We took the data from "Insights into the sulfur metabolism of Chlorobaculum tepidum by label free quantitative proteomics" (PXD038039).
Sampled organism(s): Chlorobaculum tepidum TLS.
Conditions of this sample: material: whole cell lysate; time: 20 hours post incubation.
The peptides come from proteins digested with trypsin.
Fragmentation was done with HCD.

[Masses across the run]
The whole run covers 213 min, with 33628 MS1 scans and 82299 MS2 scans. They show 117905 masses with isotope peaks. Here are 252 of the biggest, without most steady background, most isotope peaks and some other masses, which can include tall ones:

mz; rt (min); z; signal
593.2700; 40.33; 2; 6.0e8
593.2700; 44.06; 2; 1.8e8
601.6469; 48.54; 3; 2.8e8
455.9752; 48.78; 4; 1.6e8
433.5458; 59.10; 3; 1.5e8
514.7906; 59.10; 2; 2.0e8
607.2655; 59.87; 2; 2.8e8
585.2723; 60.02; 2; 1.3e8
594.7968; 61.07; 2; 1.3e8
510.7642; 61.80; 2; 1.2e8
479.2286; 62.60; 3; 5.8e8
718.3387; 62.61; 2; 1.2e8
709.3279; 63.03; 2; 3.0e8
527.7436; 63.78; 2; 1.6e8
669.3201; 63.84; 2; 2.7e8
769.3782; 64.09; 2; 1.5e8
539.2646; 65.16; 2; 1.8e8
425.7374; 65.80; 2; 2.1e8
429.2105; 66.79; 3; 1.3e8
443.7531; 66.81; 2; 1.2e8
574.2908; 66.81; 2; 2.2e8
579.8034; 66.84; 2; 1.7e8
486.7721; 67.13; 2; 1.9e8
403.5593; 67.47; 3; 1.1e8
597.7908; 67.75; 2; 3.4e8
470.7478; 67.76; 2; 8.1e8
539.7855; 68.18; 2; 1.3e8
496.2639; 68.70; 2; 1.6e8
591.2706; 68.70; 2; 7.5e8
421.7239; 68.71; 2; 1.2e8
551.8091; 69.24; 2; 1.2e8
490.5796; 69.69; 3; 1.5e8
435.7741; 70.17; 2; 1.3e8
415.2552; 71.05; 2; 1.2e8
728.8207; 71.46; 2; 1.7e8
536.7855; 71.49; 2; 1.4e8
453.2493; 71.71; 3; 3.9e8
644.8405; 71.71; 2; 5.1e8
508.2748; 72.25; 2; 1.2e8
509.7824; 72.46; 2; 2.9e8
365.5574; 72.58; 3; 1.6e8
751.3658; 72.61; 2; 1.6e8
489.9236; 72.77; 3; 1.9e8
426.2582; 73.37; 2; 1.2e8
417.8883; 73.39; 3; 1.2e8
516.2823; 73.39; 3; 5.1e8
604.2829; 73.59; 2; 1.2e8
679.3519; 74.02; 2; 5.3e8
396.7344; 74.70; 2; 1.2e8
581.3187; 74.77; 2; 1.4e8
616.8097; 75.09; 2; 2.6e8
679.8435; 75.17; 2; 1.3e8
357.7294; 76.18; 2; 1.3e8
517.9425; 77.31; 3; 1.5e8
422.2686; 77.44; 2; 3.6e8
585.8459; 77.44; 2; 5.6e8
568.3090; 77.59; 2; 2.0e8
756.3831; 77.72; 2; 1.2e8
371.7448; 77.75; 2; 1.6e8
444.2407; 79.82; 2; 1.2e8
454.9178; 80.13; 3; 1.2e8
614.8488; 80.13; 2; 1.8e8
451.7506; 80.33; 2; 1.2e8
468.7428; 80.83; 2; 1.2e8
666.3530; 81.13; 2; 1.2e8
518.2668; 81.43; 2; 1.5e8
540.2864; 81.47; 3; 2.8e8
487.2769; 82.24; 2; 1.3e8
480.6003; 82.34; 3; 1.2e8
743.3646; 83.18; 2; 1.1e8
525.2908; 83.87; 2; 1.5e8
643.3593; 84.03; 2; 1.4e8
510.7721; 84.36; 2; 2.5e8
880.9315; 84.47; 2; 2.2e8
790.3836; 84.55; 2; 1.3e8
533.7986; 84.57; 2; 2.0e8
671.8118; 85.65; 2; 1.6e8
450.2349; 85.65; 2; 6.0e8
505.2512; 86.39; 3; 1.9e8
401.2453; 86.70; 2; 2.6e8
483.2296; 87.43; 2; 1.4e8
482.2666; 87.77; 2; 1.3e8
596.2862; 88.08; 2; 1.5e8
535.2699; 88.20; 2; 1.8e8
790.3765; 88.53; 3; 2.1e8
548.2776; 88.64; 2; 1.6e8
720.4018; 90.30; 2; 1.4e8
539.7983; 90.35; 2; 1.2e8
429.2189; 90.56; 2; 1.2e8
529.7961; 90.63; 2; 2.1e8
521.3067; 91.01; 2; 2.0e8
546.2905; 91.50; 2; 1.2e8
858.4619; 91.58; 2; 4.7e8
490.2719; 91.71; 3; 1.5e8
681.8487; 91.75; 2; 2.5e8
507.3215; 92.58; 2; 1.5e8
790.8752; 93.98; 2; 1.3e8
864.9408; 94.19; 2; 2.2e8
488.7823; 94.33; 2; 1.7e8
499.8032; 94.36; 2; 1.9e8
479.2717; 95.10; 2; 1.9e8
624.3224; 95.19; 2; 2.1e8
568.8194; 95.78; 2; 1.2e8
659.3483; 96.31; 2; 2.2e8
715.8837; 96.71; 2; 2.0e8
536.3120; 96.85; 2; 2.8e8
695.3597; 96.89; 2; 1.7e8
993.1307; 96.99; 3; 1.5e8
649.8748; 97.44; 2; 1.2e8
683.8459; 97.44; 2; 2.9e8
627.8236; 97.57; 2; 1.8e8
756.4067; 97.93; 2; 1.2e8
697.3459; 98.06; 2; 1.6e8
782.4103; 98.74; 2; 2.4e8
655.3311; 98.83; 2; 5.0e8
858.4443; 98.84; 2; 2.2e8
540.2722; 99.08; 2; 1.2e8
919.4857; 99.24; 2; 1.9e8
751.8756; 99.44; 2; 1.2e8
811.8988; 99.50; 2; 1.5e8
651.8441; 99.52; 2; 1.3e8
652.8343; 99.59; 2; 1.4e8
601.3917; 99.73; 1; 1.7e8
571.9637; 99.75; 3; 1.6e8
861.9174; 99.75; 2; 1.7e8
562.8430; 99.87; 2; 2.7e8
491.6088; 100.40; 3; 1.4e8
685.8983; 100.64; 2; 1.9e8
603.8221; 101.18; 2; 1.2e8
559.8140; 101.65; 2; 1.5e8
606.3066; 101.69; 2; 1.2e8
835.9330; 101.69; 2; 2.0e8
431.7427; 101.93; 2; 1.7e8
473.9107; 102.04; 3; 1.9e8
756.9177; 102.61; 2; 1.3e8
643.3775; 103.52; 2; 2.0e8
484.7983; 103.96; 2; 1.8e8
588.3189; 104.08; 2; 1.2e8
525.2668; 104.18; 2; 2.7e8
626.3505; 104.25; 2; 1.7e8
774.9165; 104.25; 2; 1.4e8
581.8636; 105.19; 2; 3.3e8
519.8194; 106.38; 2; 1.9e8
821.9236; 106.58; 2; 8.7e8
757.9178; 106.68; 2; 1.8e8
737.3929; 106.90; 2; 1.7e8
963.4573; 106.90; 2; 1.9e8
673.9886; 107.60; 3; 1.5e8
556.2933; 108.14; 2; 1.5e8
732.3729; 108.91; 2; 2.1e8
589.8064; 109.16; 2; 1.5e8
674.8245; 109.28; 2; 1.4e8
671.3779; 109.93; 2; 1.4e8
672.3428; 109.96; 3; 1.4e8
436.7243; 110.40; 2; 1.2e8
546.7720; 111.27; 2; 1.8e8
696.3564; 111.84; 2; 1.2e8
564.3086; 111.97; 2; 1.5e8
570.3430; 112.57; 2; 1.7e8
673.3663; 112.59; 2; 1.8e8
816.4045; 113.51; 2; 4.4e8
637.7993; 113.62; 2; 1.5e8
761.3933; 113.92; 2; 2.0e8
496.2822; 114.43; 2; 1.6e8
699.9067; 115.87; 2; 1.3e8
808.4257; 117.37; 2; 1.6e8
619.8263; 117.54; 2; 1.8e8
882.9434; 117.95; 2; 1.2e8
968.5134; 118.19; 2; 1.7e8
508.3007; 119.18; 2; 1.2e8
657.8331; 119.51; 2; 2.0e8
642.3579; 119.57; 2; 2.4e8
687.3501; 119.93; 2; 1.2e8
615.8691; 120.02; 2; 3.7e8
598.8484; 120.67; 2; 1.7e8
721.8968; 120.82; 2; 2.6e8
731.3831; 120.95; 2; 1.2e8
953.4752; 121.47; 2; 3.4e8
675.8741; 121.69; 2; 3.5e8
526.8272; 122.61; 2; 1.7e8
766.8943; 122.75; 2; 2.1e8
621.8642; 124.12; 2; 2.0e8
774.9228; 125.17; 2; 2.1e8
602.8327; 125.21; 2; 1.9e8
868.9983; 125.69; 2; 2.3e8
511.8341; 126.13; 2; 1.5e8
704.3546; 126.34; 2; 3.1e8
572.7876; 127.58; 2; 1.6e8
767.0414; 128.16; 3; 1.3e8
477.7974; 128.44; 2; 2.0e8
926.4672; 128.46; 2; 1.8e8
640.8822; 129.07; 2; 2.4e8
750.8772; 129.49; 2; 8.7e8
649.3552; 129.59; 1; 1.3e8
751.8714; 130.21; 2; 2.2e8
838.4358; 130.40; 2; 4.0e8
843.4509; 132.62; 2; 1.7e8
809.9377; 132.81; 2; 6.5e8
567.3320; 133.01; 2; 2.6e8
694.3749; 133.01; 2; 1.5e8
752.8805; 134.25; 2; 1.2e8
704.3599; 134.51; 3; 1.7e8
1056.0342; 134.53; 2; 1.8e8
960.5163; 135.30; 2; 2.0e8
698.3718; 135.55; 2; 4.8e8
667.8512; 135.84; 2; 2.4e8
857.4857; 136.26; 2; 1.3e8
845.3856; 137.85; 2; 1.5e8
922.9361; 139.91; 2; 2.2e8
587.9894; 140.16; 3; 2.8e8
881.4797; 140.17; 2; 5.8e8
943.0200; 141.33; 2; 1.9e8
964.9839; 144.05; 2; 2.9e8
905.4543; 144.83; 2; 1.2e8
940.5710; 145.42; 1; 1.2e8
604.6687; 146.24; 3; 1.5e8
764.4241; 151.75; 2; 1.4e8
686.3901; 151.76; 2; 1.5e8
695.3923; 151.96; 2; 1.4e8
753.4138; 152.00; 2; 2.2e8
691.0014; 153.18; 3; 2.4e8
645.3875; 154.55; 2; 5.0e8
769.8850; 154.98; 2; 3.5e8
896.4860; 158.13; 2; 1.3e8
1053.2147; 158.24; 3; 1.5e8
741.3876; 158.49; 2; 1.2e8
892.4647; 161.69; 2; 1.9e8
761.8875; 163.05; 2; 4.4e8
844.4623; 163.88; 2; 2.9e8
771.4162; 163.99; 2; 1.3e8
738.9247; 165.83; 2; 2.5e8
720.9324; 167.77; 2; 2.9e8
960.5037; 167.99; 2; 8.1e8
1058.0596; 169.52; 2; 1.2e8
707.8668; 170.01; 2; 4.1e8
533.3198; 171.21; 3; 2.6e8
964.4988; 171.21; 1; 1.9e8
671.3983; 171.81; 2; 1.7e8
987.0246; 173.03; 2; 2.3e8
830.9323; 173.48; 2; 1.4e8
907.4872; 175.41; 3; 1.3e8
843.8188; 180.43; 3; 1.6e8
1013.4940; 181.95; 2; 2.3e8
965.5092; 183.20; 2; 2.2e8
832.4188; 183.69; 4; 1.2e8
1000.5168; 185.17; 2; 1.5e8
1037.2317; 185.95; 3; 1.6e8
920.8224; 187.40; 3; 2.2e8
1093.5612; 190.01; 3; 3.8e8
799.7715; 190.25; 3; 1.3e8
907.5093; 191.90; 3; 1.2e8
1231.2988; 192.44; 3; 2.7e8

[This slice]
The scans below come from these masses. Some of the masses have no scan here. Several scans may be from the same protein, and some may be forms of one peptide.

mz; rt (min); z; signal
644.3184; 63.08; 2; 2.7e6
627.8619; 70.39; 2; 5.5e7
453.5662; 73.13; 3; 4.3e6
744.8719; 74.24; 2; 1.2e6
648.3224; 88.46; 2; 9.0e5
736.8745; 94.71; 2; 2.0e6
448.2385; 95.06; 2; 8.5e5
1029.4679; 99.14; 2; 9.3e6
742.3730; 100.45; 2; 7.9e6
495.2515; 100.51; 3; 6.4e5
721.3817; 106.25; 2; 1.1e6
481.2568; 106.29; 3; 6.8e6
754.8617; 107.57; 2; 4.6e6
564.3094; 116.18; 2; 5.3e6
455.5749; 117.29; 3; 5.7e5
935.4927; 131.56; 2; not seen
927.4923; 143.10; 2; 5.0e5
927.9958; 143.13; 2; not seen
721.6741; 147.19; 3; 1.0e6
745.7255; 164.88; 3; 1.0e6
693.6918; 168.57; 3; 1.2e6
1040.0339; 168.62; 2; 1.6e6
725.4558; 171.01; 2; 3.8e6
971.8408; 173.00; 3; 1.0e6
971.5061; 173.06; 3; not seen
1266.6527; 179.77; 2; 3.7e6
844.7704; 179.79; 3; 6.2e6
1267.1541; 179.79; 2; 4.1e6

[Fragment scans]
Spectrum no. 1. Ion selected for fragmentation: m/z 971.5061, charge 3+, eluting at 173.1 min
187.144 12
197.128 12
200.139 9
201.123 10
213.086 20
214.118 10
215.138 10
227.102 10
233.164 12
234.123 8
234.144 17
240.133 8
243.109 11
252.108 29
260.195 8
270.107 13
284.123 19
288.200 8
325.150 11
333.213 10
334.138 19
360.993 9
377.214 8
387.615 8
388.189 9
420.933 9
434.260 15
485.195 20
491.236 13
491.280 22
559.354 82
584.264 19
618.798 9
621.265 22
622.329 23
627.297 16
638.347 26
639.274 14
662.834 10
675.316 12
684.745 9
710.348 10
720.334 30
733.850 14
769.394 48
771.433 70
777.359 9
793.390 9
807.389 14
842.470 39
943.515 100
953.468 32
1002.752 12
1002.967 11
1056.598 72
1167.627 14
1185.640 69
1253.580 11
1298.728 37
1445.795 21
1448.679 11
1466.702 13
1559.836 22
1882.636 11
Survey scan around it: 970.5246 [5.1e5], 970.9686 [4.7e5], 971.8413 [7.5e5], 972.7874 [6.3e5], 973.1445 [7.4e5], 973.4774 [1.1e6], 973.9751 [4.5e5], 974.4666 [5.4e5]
Fragment assignments: int IT-CO 187.144 | int IT-H2O 197.128 | int LS 201.123 | int PD 213.086 | int NV 214.118 | int IT 215.138 | b2 252.108 | int PDG 270.107 | int APD 284.123 | y2 288.200 | y7-H2O++ 377.214 | int PDGTN 485.195 | b8++ 491.236 | y5 559.354 | int PDGTNV 584.264 | b5 622.329 | b11++ 627.297 | b13++ 733.850 | b6 769.394 | y7 771.433 | b14++ 807.389 | y8 842.470 | y9 943.515 | y10 1056.598 | y11-H2O 1167.627 | y11 1185.640 | b11 1253.580 | y12 1298.728 | y13 1445.795 | b13-H2O 1448.679 | b13 1466.702 | y14 1559.836
Peptide call: HNKELFPDGTNVNFLEITAPDALSIR with an M+1 precursor, probability 0.99
Source protein: Diaminopimelate epimerase (dapF, Q8KAX9)

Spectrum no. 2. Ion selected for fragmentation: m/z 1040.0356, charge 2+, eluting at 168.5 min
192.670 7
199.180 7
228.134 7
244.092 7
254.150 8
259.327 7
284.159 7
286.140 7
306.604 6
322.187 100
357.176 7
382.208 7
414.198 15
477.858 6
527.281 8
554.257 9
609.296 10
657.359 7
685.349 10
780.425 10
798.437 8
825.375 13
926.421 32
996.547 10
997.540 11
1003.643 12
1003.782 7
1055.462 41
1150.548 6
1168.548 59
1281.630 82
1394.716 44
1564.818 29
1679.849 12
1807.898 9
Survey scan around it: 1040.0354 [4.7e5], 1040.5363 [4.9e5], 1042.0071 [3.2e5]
Fragment assignments: int GIG 228.134 | int GAD 244.092 | b3-H2O 254.150 | int DGL 286.140 | y2 322.187 | int IGAD 357.176 | b5-H2O 382.208 | b7-H2O 554.257 | y5 609.296 | a8 657.359 | b8 685.349 | b9-H2O 780.425 | b9 798.437 | y7 825.375 | y8 926.421 | y9 1055.462 | y10 1168.548 | y11 1281.630 | y12 1394.716 | y14 1564.818 | y15 1679.849 | y17 1807.898
Peptide call: TGIGADGLILLETSETADFR, probability 0.99
Source protein: Diaminopimelate epimerase (dapF, Q8KAX9)

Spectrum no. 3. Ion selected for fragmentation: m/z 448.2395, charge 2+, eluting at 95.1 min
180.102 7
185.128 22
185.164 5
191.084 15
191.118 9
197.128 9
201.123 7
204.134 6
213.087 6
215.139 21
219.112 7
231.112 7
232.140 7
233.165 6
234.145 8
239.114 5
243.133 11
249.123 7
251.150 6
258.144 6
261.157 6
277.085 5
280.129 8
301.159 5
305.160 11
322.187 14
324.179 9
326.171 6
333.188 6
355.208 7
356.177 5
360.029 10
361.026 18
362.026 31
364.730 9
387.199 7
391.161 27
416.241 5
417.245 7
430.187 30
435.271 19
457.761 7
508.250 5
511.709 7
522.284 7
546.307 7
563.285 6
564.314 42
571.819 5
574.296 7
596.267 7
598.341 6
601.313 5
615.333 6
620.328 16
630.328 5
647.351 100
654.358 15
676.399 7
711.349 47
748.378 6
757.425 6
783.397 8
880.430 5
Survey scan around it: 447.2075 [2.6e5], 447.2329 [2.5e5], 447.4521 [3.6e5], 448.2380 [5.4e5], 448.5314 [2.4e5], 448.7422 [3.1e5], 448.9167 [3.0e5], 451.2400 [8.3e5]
Fragment assignments: b2 185.128 | y2-NH3 305.160 | y2 322.187 | y5-CH4SO++ 324.179 | y5++ 356.177 | parent-CH4SO++ 416.241 | y3 435.271 | y4-H2O 546.307 | y4 564.314 | b5 574.296 | y5-CH4SO 647.351 | y5 711.349
Peptide call: AIM[Oxidation]ELFR, probability 0.99
Source protein: Glycosyl transferase family 1 domain-containing protein (CT2204, Q8KAF8)

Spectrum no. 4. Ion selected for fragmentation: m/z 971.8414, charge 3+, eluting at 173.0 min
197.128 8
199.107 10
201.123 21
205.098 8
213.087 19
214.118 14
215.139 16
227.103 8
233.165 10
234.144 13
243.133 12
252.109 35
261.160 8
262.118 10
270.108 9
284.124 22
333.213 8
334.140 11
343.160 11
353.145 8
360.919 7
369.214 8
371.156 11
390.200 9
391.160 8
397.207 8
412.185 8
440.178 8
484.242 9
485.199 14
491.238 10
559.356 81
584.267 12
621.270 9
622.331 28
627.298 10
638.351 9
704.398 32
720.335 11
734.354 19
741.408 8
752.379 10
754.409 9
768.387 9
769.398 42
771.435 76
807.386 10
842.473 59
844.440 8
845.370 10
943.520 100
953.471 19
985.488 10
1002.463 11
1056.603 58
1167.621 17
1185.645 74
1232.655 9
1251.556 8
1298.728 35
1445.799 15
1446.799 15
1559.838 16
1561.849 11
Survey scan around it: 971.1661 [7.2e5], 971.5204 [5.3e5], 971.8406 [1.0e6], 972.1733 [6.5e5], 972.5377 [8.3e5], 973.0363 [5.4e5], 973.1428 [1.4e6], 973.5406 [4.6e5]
Fragment assignments: int IT-H2O 197.128 | int LS 201.123 | int PD 213.087 | int NV 214.118 | int IT 215.139 | int LF-CO 233.165 | int EL 243.133 | b2 252.109 | int LF 261.160 | int NF 262.118 | int PDG 270.108 | int APD 284.124 | int PDGT 371.156 | int ELF 390.200 | int PDAL 397.207 | int PDALS 484.242 | int PDGTN 485.199 | b8++ 491.238 | y5 559.356 | int PDGTNV 584.267 | b5 622.331 | b11++ 627.298 | a6 741.408 | b6-NH3 752.379 | y7-NH3 754.409 | b6 769.398 | y7 771.435 | b14++ 807.386 | y8 842.473 | y9 943.520 | y10 1056.603 | y11 1185.645 | y12 1298.728 | y13 1445.799 | y13 13C 1446.799 | y14 1559.838
Peptide call: HNKELFPDGTNVNFLEITAPDALSIR with an M+2 precursor, probability 0.98
Source protein: Diaminopimelate epimerase (dapF, Q8KAX9)

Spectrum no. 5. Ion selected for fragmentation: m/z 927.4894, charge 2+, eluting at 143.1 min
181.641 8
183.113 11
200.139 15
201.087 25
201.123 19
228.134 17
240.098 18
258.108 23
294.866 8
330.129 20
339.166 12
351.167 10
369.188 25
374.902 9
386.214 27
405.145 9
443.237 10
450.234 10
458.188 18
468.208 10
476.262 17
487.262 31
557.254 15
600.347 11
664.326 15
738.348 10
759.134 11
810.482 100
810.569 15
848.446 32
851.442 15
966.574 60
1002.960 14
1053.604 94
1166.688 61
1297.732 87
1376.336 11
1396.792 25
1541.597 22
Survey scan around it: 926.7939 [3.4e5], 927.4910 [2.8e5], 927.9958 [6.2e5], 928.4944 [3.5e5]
Fragment assignments: int LS-H2O 183.113 | int QV-CO 200.139 | b2 201.087 | int LS 201.123 | int QV 228.134 | int EQ-H2O 240.098 | int EQ 258.108 | b3 330.129 | y3-NH3 369.188 | y3 386.214 | b4 458.188 | y4 487.262 | b5 557.254 | y5 600.347 | y7 810.482 | y9 966.574 | y10 1053.604 | y11 1166.688 | y12 1297.732 | y13 1396.792
Peptide call: AEEQVMLSGVPILTPNR, probability 0.99
Source protein: Glycosyl transferase family 1 domain-containing protein (CT2204, Q8KAF8)

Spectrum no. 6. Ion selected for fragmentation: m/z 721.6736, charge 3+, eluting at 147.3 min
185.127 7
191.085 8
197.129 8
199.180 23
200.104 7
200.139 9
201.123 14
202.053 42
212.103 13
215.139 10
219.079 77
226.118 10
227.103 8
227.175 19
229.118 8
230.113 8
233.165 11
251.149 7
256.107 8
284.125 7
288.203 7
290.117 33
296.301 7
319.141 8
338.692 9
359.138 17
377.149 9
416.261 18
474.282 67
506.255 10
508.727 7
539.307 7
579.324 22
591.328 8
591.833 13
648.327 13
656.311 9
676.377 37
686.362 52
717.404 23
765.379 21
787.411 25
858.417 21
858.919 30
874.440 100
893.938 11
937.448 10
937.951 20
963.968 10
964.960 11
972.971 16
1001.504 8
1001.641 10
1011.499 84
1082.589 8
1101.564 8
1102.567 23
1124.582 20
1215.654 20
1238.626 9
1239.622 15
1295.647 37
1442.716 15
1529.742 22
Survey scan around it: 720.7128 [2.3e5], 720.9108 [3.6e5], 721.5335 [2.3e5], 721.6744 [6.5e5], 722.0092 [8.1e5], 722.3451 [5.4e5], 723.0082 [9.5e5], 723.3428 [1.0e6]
Fragment assignments: a2 191.085 | int ASA-H2O 212.103 | b2 219.079 | b3-CH4SO 226.118 | int ASA 230.113 | int LH 251.149 | y2 288.203 | b3 290.117 | int FGN 319.141 | b4-H2O 359.138 | b4 377.149 | y3 474.282 | y8++ 506.255 | y11++ 648.327 | y5 686.362 | y13++ 765.379 | y6 787.411 | y14++ 858.417 | y14++ 13C 858.919 | y7 874.440 | y15++ 893.938 | y16++ 937.448 | y16++ 13C 937.951 | y17-H2O++ 963.968 | y17++ 972.971 | y8 1011.499 | y9 1124.582 | y10 1238.626 | y11 1295.647 | y12 1442.716 | y13 1529.742
Peptide call: AM[Oxidation]ASAWSFGNLHSTPDWLR, probability 0.99
Source protein: Glycosyl transferase family 1 domain-containing protein (CT2204, Q8KAF8)

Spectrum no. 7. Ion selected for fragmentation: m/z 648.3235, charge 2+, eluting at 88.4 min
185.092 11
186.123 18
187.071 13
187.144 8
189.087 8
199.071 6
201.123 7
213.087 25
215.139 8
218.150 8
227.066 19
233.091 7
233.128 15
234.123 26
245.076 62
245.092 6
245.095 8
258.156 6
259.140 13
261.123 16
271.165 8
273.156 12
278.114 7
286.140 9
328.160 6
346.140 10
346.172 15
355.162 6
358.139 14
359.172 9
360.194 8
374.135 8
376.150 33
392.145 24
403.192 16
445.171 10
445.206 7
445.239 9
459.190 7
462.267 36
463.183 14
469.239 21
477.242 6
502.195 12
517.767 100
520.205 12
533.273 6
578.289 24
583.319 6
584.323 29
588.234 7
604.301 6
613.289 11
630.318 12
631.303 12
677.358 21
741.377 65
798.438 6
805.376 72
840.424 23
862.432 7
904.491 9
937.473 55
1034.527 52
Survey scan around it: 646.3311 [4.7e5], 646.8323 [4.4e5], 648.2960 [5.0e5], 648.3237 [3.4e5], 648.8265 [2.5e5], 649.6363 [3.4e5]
Fragment assignments: a2 234.123 | b2-NH3 245.092 | b3 359.172 | int PYV 360.194 | y4-NH3 403.192 | y9++ 469.239 | y5 477.242 | y10++ 517.767 | y6 578.289 | y7 677.358 | y8 840.424 | y9 937.473 | y10 1034.527
Peptide call: NFPPYVTGSASR, probability 0.99
Source protein: Glycosyl transferase family 1 domain-containing protein (CT2204, Q8KAF8)

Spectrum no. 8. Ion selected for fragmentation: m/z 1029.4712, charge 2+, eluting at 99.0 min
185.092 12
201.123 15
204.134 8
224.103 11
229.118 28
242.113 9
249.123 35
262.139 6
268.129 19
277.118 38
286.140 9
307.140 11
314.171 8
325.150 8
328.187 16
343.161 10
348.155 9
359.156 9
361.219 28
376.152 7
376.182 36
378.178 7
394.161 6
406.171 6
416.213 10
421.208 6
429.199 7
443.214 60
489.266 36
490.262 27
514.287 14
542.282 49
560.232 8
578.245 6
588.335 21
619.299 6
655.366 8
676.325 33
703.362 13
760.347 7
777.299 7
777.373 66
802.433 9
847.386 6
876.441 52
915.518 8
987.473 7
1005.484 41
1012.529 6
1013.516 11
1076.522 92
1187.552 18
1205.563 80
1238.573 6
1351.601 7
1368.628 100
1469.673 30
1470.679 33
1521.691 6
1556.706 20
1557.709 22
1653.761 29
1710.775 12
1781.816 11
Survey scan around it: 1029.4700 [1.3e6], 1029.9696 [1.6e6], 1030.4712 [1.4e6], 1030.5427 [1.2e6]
Fragment assignments: int PS 185.092 | int VT 201.123 | int GPS-H2O 224.103 | int EV 229.118 | int GPS 242.113 | a2 249.123 | int PST-H2O 268.129 | b2 277.118 | int PST 286.140 | int GPST 343.161 | b3 348.155 | y3 361.219 | int TYE-H2O 376.152 | int TYE 394.161 | int EAEV 429.199 | y4 490.262 | int PSTYE 578.245 | y5 619.299 | y6 676.325 | y7-NH3 760.347 | y7 777.373 | y16-NH3++ 847.386 | y8 876.441 | y9-H2O 987.473 | y9 1005.484 | y10 1076.522 | y11-H2O 1187.552 | y11 1205.563 | y12-NH3 1351.601 | y12 1368.628 | y13 1469.673 | y13 13C 1470.679 | y14 1556.706 | y14 13C 1557.709 | y15 1653.761 | y16 1710.775 | y17 1781.816
Peptide call: FEAGPSTYEAEVTGEESVR, probability 0.99
Source protein: Diaminopimelate epimerase (dapF, Q8KAX9)

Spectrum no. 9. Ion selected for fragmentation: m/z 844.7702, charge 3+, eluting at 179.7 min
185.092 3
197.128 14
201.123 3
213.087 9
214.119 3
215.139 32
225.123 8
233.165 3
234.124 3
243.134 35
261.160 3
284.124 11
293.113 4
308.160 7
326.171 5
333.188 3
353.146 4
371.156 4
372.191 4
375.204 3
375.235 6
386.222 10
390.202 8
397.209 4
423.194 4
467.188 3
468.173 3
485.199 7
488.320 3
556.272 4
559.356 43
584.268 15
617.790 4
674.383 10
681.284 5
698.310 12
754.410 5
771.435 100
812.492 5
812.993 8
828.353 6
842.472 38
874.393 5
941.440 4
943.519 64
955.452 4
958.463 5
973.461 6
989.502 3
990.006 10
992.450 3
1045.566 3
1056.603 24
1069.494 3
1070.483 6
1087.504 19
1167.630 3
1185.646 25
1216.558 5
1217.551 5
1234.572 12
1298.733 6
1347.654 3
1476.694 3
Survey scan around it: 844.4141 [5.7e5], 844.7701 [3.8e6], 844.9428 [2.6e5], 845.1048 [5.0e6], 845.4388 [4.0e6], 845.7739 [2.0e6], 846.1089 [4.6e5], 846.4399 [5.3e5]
Fragment assignments: int PD-CO 185.092 | int LS 201.123 | int PD 213.087 | int NV 214.119 | a2 215.139 | b2-H2O 225.123 | int LF-CO 233.165 | b2 243.134 | int LF 261.160 | int APD 284.124 | int PDGT 371.156 | b3-H2O 372.191 | int NFL 375.204 | y3 375.235 | y7++ 386.222 | b3 390.202 | int PDAL 397.209 | int PDGTN 485.199 | y4 488.320 | y5 559.356 | b5-H2O 584.268 | y6 674.383 | y7-NH3 754.410 | y7 771.435 | y8 842.472 | b8 874.393 | y9 943.519 | b9-H2O 955.452 | b9 973.461 | y10 1056.603 | b10-H2O 1069.494 | b10-NH3 1070.483 | b10 1087.504 | y11-H2O 1167.630 | y11 1185.646 | b11-H2O 1216.558 | b11-NH3 1217.551 | b11 1234.572 | y12 1298.733 | b12 1347.654 | b13 1476.694
Peptide call: ELFPDGTNVNFLEITAPDALSIR, probability 0.99
Source protein: Diaminopimelate epimerase (dapF, Q8KAX9)

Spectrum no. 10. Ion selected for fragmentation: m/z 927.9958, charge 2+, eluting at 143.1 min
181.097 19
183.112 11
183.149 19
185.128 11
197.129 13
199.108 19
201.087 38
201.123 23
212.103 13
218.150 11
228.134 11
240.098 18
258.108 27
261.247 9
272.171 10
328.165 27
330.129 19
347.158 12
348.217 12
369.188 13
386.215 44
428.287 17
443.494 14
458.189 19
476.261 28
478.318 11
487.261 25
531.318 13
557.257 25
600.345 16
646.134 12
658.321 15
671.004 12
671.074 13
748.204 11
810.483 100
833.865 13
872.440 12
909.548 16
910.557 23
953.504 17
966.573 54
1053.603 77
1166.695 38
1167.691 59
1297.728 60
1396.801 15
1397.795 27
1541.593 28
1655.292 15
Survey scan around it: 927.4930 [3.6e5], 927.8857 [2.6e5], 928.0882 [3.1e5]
Fragment assignments: int TP-H2O 181.097 | int LS-H2O 183.112 | int VP 197.129 | int TP 199.108 | b2 201.087 | int LS 201.123 | int PN 212.103 | int QV 228.134 | int EQ-H2O 240.098 | int EQ 258.108 | b3 330.129 | y3-NH3 369.188 | y3 386.215 | b4 458.189 | y4 487.261 | b5 557.257 | y5 600.345 | y7 810.483 | y8 909.548 | y8 13C 910.557 | y9 966.573 | y10 1053.603 | y11 1166.695 | y11 13C 1167.691 | y12 1297.728 | y13 1396.801 | y13 13C 1397.795
Peptide call: AEEQVMLSGVPILTPNR with an M+1 precursor, probability 0.99
Source protein: Glycosyl transferase family 1 domain-containing protein (CT2204, Q8KAF8)

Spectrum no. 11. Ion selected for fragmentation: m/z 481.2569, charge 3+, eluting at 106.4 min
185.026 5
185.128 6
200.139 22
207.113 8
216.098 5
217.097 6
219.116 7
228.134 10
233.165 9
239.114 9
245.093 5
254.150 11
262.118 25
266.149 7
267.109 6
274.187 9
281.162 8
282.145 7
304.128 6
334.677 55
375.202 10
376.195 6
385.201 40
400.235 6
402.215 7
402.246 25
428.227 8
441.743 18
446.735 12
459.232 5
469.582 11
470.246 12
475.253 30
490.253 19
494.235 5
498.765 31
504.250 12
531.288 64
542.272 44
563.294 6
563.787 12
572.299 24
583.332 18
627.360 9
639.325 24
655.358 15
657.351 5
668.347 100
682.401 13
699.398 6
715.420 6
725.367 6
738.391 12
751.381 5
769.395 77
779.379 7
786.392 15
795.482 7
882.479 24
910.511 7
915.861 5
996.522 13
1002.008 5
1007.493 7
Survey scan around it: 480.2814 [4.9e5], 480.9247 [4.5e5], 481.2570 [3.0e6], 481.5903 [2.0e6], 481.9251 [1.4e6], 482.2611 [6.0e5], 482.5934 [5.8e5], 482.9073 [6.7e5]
Fragment assignments: int NL-CO 200.139 | int NL 228.134 | int TH 239.114 | int FN 262.118 | y4++ 266.149 | int HE 267.109 | y2 274.187 | b3-H2O 281.162 | b3-NH3 282.145 | y5++ 334.677 | int LFN 375.202 | y6-H2O++ 376.195 | y6++ 385.201 | y3 402.246 | b4-H2O 428.227 | y7++ 441.743 | parent-H2O+++ 475.253 | y8-NH3++ 490.253 | int HEQV 494.235 | y8++ 498.765 | y4 531.288 | b5-H2O 542.272 | y9-H2O++ 563.294 | y9-NH3++ 563.787 | y9++ 572.299 | b6-H2O 655.358 | y11++ 657.351 | y5 668.347 | y6-H2O 751.381 | y6 769.395 | y7 882.479 | y8 996.522
Peptide call: QGLFNLTHEQVR, probability 0.99
Source protein: Diaminopimelate epimerase (dapF, Q8KAX9)

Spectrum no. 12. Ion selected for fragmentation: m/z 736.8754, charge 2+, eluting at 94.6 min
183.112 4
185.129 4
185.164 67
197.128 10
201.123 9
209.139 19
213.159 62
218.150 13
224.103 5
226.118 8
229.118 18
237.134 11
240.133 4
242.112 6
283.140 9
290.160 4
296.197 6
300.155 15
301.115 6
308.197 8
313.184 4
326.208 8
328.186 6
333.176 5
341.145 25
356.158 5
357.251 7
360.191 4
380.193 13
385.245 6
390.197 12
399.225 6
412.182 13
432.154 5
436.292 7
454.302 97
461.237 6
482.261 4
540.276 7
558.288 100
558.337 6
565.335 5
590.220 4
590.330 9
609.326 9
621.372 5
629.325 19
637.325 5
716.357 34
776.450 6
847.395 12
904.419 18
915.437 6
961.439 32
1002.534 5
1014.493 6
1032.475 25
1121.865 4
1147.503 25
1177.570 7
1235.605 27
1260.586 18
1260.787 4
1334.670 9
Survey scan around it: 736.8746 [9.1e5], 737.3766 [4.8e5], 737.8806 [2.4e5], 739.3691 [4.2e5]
Fragment assignments: a2 185.164 | y2-NH3 201.123 | b2 213.159 | y2 218.150 | int PAG 226.118 | int LD 229.118 | int APA 240.133 | int LDA 300.155 | int DAGG 301.115 | int VLD 328.186 | y3 333.176 | int PAGD 341.145 | y4 390.197 | int VLDA 399.225 | int PAGDA 412.182 | y5 461.237 | y6-H2O 540.276 | y6 558.288 | y7 629.325 | y8 716.357 | y9 847.395 | y10 904.419 | y11 961.439 | y12 1032.475 | y13 1147.503 | y14 1260.586
Peptide call: LVLDAGGMSAPAGDAK, probability 0.99
Source protein: Glycosyl transferase family 1 domain-containing protein (CT2204, Q8KAF8)

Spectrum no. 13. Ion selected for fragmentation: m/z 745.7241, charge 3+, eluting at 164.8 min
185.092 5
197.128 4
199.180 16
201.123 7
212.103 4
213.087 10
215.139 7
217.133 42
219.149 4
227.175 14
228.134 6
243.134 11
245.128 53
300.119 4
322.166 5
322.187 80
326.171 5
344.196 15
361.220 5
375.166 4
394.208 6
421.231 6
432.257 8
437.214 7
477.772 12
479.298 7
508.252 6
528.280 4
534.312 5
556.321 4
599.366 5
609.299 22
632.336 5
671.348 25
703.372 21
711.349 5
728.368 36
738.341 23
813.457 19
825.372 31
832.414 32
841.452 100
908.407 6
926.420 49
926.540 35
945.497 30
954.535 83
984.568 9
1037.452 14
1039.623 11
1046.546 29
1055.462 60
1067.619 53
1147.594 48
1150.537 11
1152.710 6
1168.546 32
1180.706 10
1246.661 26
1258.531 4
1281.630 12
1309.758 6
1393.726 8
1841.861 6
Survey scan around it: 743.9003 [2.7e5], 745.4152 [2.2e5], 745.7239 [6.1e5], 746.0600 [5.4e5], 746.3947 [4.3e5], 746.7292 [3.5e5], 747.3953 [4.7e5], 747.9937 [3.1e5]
Relative to scan 2, this peptide measures about 156.09 Da heavier. Shared peaks include scan 2's y2, y5, y7, y8, y9, y10 and y11. Moved by the same mass: that scan's b8 to 841.452 (b9 here), b9 to 954.535 (b10 here).
Fragment assignments: int LI-CO 199.180 | int LE-CO 215.139 | int LI 227.175 | int GIG 228.134 | int LE 243.134 | y2 322.187 | b9++ 421.231 | y3 437.214 | b10++ 477.772 | y4 508.252 | b11++ 534.312 | b6 556.321 | y5 609.299 | b7 671.348 | b8 728.368 | y6 738.341 | a9 813.457 | y7 825.372 | b9 841.452 | y8-H2O 908.407 | y8 926.420 | a10 926.540 | b10 954.535 | y9-H2O 1037.452 | a11 1039.623 | y9 1055.462 | b11 1067.619 | y10-H2O 1150.537 | a12 1152.710 | y10 1168.546 | b12 1180.706 | y11 1281.630 | b13 1309.758
Peptide call: RTGIGADGLILLETSETADFR, probability 0.99
Source protein: Diaminopimelate epimerase (dapF, Q8KAX9)

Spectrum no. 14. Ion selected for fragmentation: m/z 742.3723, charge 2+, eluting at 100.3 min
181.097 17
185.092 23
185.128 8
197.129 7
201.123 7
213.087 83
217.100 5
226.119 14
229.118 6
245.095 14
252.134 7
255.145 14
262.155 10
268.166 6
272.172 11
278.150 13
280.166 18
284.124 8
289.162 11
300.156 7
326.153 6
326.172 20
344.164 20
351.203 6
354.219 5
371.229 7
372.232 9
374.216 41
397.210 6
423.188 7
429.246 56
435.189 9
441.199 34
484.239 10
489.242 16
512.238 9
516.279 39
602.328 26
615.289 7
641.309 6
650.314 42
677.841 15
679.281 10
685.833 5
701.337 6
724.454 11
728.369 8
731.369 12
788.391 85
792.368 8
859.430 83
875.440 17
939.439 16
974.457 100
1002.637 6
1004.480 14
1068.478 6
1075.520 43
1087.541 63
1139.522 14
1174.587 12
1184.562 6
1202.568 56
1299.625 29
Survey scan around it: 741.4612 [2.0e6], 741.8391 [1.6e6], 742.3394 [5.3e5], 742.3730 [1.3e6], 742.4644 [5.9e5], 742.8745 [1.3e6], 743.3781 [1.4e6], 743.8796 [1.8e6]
Fragment assignments: int PD-CO 185.092 | b2 185.128 | int DL-CO 201.123 | int PD 213.087 | int DL 229.118 | int APD 284.124 | int LDA 300.156 | int PDL 326.172 | y4 374.216 | b4 397.210 | int PDLD 441.199 | y5 489.242 | int PDLDA 512.238 | y6 602.328 | y13-H2O++ 641.309 | y13++ 650.314 | y14++ 685.833 | y7 731.369 | y8 788.391 | y9 859.430 | y10 974.457 | y11 1087.541 | y12-H2O 1184.562 | y12 1202.568 | y13 1299.625
Peptide call: IAPDLDAGELDAAGR, probability 0.99
Source protein: Glycosyl transferase family 1 domain-containing protein (CT2204, Q8KAF8)
Looks chimeric with: M[Oxidation]PVAEFLNM[Oxidation]ENR/2 at m/z 741.84, with b2 245.095 | y2 289.162 | b3 344.164 | y5 679.281 | y6 792.368 | y7 939.439 | y8 1068.478 | y9 1139.522

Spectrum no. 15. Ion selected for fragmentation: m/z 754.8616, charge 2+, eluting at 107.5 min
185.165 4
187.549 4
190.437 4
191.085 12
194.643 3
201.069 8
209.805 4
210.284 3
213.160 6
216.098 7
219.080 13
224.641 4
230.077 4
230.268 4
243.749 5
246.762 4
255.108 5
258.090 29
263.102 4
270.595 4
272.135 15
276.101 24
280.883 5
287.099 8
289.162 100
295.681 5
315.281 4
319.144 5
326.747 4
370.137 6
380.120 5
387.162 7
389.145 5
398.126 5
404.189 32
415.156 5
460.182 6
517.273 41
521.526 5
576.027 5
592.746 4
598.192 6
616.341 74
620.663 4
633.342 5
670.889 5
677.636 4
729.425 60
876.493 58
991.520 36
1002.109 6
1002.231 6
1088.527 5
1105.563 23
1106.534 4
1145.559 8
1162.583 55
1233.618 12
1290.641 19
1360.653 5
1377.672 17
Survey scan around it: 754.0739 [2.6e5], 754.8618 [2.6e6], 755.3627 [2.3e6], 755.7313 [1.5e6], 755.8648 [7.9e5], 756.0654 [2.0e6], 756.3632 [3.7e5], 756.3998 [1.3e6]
Fragment assignments: int IV-CO 185.165 | a2 191.085 | b2-H2O 201.069 | int IV 213.160 | int SGA 216.098 | b2 219.080 | int ND 230.077 | b3-H2O 258.090 | int DF 263.102 | y2-NH3 272.135 | b3 276.101 | int GND 287.099 | y2 289.162 | y3-NH3 387.162 | y3 404.189 | y4 517.273 | y5 616.341 | y6 729.425 | y7 876.493 | y8 991.520 | y9 1105.563 | y10-NH3 1145.559 | y10 1162.583 | y11 1233.618 | y12 1290.641 | y13-NH3 1360.653 | y13 1377.672
Peptide call: MSGAGNDFIVIDNR, probability 0.99
Source protein: Diaminopimelate epimerase (dapF, Q8KAX9)

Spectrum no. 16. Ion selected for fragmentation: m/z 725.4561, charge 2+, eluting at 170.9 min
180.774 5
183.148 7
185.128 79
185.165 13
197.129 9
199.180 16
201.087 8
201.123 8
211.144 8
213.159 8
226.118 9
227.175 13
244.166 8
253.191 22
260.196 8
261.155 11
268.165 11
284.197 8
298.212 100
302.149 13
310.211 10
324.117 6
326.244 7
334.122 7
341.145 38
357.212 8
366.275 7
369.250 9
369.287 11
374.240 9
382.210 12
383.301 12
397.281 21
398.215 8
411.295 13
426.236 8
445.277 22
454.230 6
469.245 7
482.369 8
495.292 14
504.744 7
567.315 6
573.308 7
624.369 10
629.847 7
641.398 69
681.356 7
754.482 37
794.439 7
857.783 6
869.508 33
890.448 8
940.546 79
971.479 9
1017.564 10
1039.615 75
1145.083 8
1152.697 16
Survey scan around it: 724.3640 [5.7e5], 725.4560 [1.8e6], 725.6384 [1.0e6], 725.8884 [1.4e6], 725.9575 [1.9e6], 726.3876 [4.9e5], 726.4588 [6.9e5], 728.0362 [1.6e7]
Fragment assignments: int LP-CO 183.148 | b2 185.128 | int LV-CO 185.165 | int PV 197.129 | int LL-CO 199.180 | int LP 211.144 | int LV 213.159 | int LL 227.175 | y2 260.196 | int PVA 268.165 | int LVA 284.197 | b3 298.212 | int LPV 310.211 | int LLV 326.244 | y3-NH3 357.212 | y3 374.240 | int PVAN 382.210 | a4 383.301 | int ALLV 397.281 | b4 411.295 | y4 445.277 | int PVANL 495.292 | y6-NH3 624.369 | y6 641.398 | y7 754.482 | y8 869.508 | y9 940.546 | y10 1039.615 | y11 1152.697
Peptide call: IALLVADLPVANLK, probability 0.99
Source protein: Glycosyl transferase family 1 domain-containing protein (CT2204, Q8KAF8)

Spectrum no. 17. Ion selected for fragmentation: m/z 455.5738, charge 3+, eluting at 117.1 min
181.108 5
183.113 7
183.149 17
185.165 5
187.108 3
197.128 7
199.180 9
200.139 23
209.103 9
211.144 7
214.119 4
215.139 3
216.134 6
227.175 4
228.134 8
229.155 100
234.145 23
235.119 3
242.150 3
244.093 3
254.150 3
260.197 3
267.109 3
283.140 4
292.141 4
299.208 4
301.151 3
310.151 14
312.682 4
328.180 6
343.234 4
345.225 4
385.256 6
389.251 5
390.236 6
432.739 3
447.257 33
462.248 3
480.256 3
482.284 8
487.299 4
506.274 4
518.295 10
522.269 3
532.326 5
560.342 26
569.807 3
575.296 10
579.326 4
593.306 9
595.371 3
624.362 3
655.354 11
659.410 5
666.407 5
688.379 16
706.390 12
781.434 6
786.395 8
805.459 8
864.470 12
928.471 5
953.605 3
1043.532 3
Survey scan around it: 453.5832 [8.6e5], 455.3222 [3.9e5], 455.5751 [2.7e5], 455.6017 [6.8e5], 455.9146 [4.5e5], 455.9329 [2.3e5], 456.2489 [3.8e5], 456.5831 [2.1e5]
Fragment assignments: a2 181.108 | b2 209.103 | y5++ 328.180 | y3 389.251 | b5-H2O 462.248 | b5 480.256 | y4 518.295 | y9++ 522.269 | y10-H2O++ 569.807 | b6 579.326 | y5 655.354 | y6 786.395 | y9 1043.532
Peptide call: HAIGTVMHELTR, probability 0.90
Source protein: Glycosyl transferase family 1 domain-containing protein (CT2204, Q8KAF8)
Looks chimeric with: ATHPVSLVLGGVSK/3 at m/z 455.60, with y2 234.145 | b3 310.151 | y4 390.236 | y5 447.257 | b5 506.274 | y6 560.342 | b6 593.306 | y7 659.410 | b7 706.390 | b8 805.459

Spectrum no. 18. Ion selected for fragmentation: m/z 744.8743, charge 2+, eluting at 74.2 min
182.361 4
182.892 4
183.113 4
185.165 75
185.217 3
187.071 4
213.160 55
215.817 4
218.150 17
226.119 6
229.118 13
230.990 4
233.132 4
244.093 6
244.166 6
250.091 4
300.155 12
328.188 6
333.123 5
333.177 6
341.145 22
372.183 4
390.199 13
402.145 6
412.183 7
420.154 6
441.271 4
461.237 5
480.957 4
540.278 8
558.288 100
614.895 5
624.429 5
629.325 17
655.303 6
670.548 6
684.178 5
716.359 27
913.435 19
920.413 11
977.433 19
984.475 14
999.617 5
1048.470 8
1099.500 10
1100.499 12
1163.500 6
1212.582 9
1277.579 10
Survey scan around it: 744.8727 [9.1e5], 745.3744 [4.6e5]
Against scan 12, this peptide measures about 16.00 Da heavier. Shared peaks include that scan's b2, y2, y3, y4, y5, y6, y7 and y8. Shifted by that mass: scan 12's y10 to 920.413, y11 to 977.433, y12 to 1048.470, y13 to 1163.500.
Fragment assignments: a2 185.165 | int DA 187.071 | b2 213.160 | y2 218.150 | int PAG 226.119 | int LD 229.118 | int DAG 244.093 | int LDA 300.155 | int VLD 328.188 | int AGGM[Oxidation] 333.123 | y3 333.177 | int PAGD 341.145 | y4 390.199 | int PAGDA 412.183 | b4 441.271 | y5 461.237 | y6-H2O 540.278 | y6 558.288 | y7 629.325 | y8 716.359 | y11-CH4SO 913.435 | y10 920.413 | y11 977.433 | y12-CH4SO 984.475 | y12 1048.470 | y13-CH4SO 1099.500 | y13-CH4SO 13C 1100.499 | y13 1163.500 | y14-CH4SO 1212.582
Peptide call: LVLDAGGM[Oxidation]SAPAGDAK, probability 0.99
Source protein: Glycosyl transferase family 1 domain-containing protein (CT2204, Q8KAF8)

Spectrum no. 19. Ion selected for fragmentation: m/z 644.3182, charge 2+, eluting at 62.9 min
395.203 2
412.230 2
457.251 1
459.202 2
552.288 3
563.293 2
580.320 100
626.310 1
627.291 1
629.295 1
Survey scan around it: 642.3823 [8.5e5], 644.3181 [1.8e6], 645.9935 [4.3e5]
Fragment assignments: none made
Peptide call: no peptide assigned

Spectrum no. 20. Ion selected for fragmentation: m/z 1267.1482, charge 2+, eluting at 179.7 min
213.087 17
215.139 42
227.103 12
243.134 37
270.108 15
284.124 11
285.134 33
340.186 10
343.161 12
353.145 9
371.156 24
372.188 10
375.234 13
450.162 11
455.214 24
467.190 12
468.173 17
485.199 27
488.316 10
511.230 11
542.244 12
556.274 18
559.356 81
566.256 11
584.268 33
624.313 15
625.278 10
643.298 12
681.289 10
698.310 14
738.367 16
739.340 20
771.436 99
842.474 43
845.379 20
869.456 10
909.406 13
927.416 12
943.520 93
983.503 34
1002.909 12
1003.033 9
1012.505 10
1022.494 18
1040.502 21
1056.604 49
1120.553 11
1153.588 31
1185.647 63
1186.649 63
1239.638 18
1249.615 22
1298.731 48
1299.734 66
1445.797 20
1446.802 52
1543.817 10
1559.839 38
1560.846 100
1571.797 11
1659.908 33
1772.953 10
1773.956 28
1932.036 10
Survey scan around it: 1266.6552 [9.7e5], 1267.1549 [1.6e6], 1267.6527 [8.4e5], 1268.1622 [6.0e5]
Relative to scan 9, the neutral mass is about 0.99 Da heavier. Shared peaks include that scan's y4, y5, y7, y8, y9, y10, y11 and y12.
Fragment assignments: int PD 213.087 | a2 215.139 | b2 243.134 | int PDG 270.108 | int APD 284.124 | int PDGT 371.156 | b3-H2O 372.188 | y3 375.234 | int PDGTN 485.199 | y4 488.316 | y5 559.356 | b5-H2O 584.268 | y7 771.436 | y8 842.474 | y9 943.520 | y10 1056.604 | y11 1185.647 | y11 13C 1186.649 | y12 1298.731 | y12 13C 1299.734 | y13 1445.797 | y15 1659.908
Peptide call: ELFPDGTNVN[Deamidated]FLEITAPDALSIR, probability 0.65; ELFPDGTN[Deamidated]VNFLEITAPDALSIR, probability 0.15; ELFPDGTNVNFLEITAPDALSIR with an M+1 precursor, probability 0.10
Source protein: Diaminopimelate epimerase (dapF, Q8KAX9)

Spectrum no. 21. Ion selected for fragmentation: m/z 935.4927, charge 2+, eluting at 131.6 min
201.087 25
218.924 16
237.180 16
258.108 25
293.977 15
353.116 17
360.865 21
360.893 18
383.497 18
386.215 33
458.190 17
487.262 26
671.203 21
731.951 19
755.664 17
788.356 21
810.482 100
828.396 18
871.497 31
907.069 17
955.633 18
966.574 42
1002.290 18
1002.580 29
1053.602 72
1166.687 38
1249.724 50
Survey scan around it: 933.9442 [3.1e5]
Against scan 5, this peptide measures about 16.01 Da heavier. Shared peaks include that scan's b2, b4, y3, y4, y7, y9, y10 and y11.
Fragment assignments: b2 201.087 | int EQ 258.108 | y3 386.215 | b4 458.190 | y4 487.262 | y7 810.482 | y9 966.574 | y10 1053.602 | y11 1166.687 | y12-CH4SO 1249.724
Peptide call: AEEQVM[Oxidation]LSGVPILTPNR, probability 0.99
Source protein: Glycosyl transferase family 1 domain-containing protein (CT2204, Q8KAF8)

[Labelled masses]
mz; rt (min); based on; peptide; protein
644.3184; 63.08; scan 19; not assigned; -
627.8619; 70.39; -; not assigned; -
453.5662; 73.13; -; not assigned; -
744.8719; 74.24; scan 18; LVLDAGGM[Oxidation]SAPAGDAK; Glycosyl transferase family 1 domain-containing protein (Q8KAF8)
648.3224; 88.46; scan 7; NFPPYVTGSASR; Glycosyl transferase family 1 domain-containing protein (Q8KAF8)
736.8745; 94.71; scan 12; LVLDAGGMSAPAGDAK; Glycosyl transferase family 1 domain-containing protein (Q8KAF8)
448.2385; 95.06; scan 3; AIM[Oxidation]ELFR; Glycosyl transferase family 1 domain-containing protein (Q8KAF8)
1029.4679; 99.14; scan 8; FEAGPSTYEAEVTGEESVR; dapF
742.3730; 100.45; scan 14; IAPDLDAGELDAAGR; Glycosyl transferase family 1 domain-containing protein (Q8KAF8)
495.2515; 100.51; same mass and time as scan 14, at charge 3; IAPDLDAGELDAAGR; Glycosyl transferase family 1 domain-containing protein (Q8KAF8)
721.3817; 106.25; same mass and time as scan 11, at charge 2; QGLFNLTHEQVR; dapF
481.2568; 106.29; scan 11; QGLFNLTHEQVR; dapF
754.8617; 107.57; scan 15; MSGAGNDFIVIDNR; dapF
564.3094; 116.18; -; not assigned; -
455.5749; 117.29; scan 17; HAIGTVMHELTR; Glycosyl transferase family 1 domain-containing protein (Q8KAF8)
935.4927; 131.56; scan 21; AEEQVM[Oxidation]LSGVPILTPNR; Glycosyl transferase family 1 domain-containing protein (Q8KAF8)
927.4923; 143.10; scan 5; AEEQVMLSGVPILTPNR; Glycosyl transferase family 1 domain-containing protein (Q8KAF8)
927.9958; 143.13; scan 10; AEEQVMLSGVPILTPNR with an M+1 precursor; Glycosyl transferase family 1 domain-containing protein (Q8KAF8)
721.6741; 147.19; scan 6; AM[Oxidation]ASAWSFGNLHSTPDWLR; Glycosyl transferase family 1 domain-containing protein (Q8KAF8)
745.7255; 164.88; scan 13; RTGIGADGLILLETSETADFR; dapF
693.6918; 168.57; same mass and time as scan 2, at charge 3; TGIGADGLILLETSETADFR; dapF
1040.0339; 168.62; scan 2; TGIGADGLILLETSETADFR; dapF
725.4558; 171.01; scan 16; IALLVADLPVANLK; Glycosyl transferase family 1 domain-containing protein (Q8KAF8)
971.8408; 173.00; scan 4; HNKELFPDGTNVNFLEITAPDALSIR with an M+2 precursor; dapF
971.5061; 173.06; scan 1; HNKELFPDGTNVNFLEITAPDALSIR with an M+1 precursor; dapF
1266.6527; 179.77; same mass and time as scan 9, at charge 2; ELFPDGTNVNFLEITAPDALSIR; dapF
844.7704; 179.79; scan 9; ELFPDGTNVNFLEITAPDALSIR; dapF
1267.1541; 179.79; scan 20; ELFPDGTNVN[Deamidated]FLEITAPDALSIR (modification uncertain); dapF

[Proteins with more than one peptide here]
- Scans 1, 2, 4, 8, 9, 11, 13, 15 and 20: 7 peptides of Diaminopimelate epimerase (dapF, Q8KAX9). These scans cover residues 1-26, 32-52, 91-109 and 160-185 of its 257 residues.
- Scans 3, 5, 6, 7, 10, 12, 14, 16, 17, 18 and 21: 8 peptides of Glycosyl transferase family 1 domain-containing protein (CT2204, Q8KAF8). These scans cover residues 10-21, 64-78, 182-198, 245-258, 364-405 and 408-419 of its 427 residues.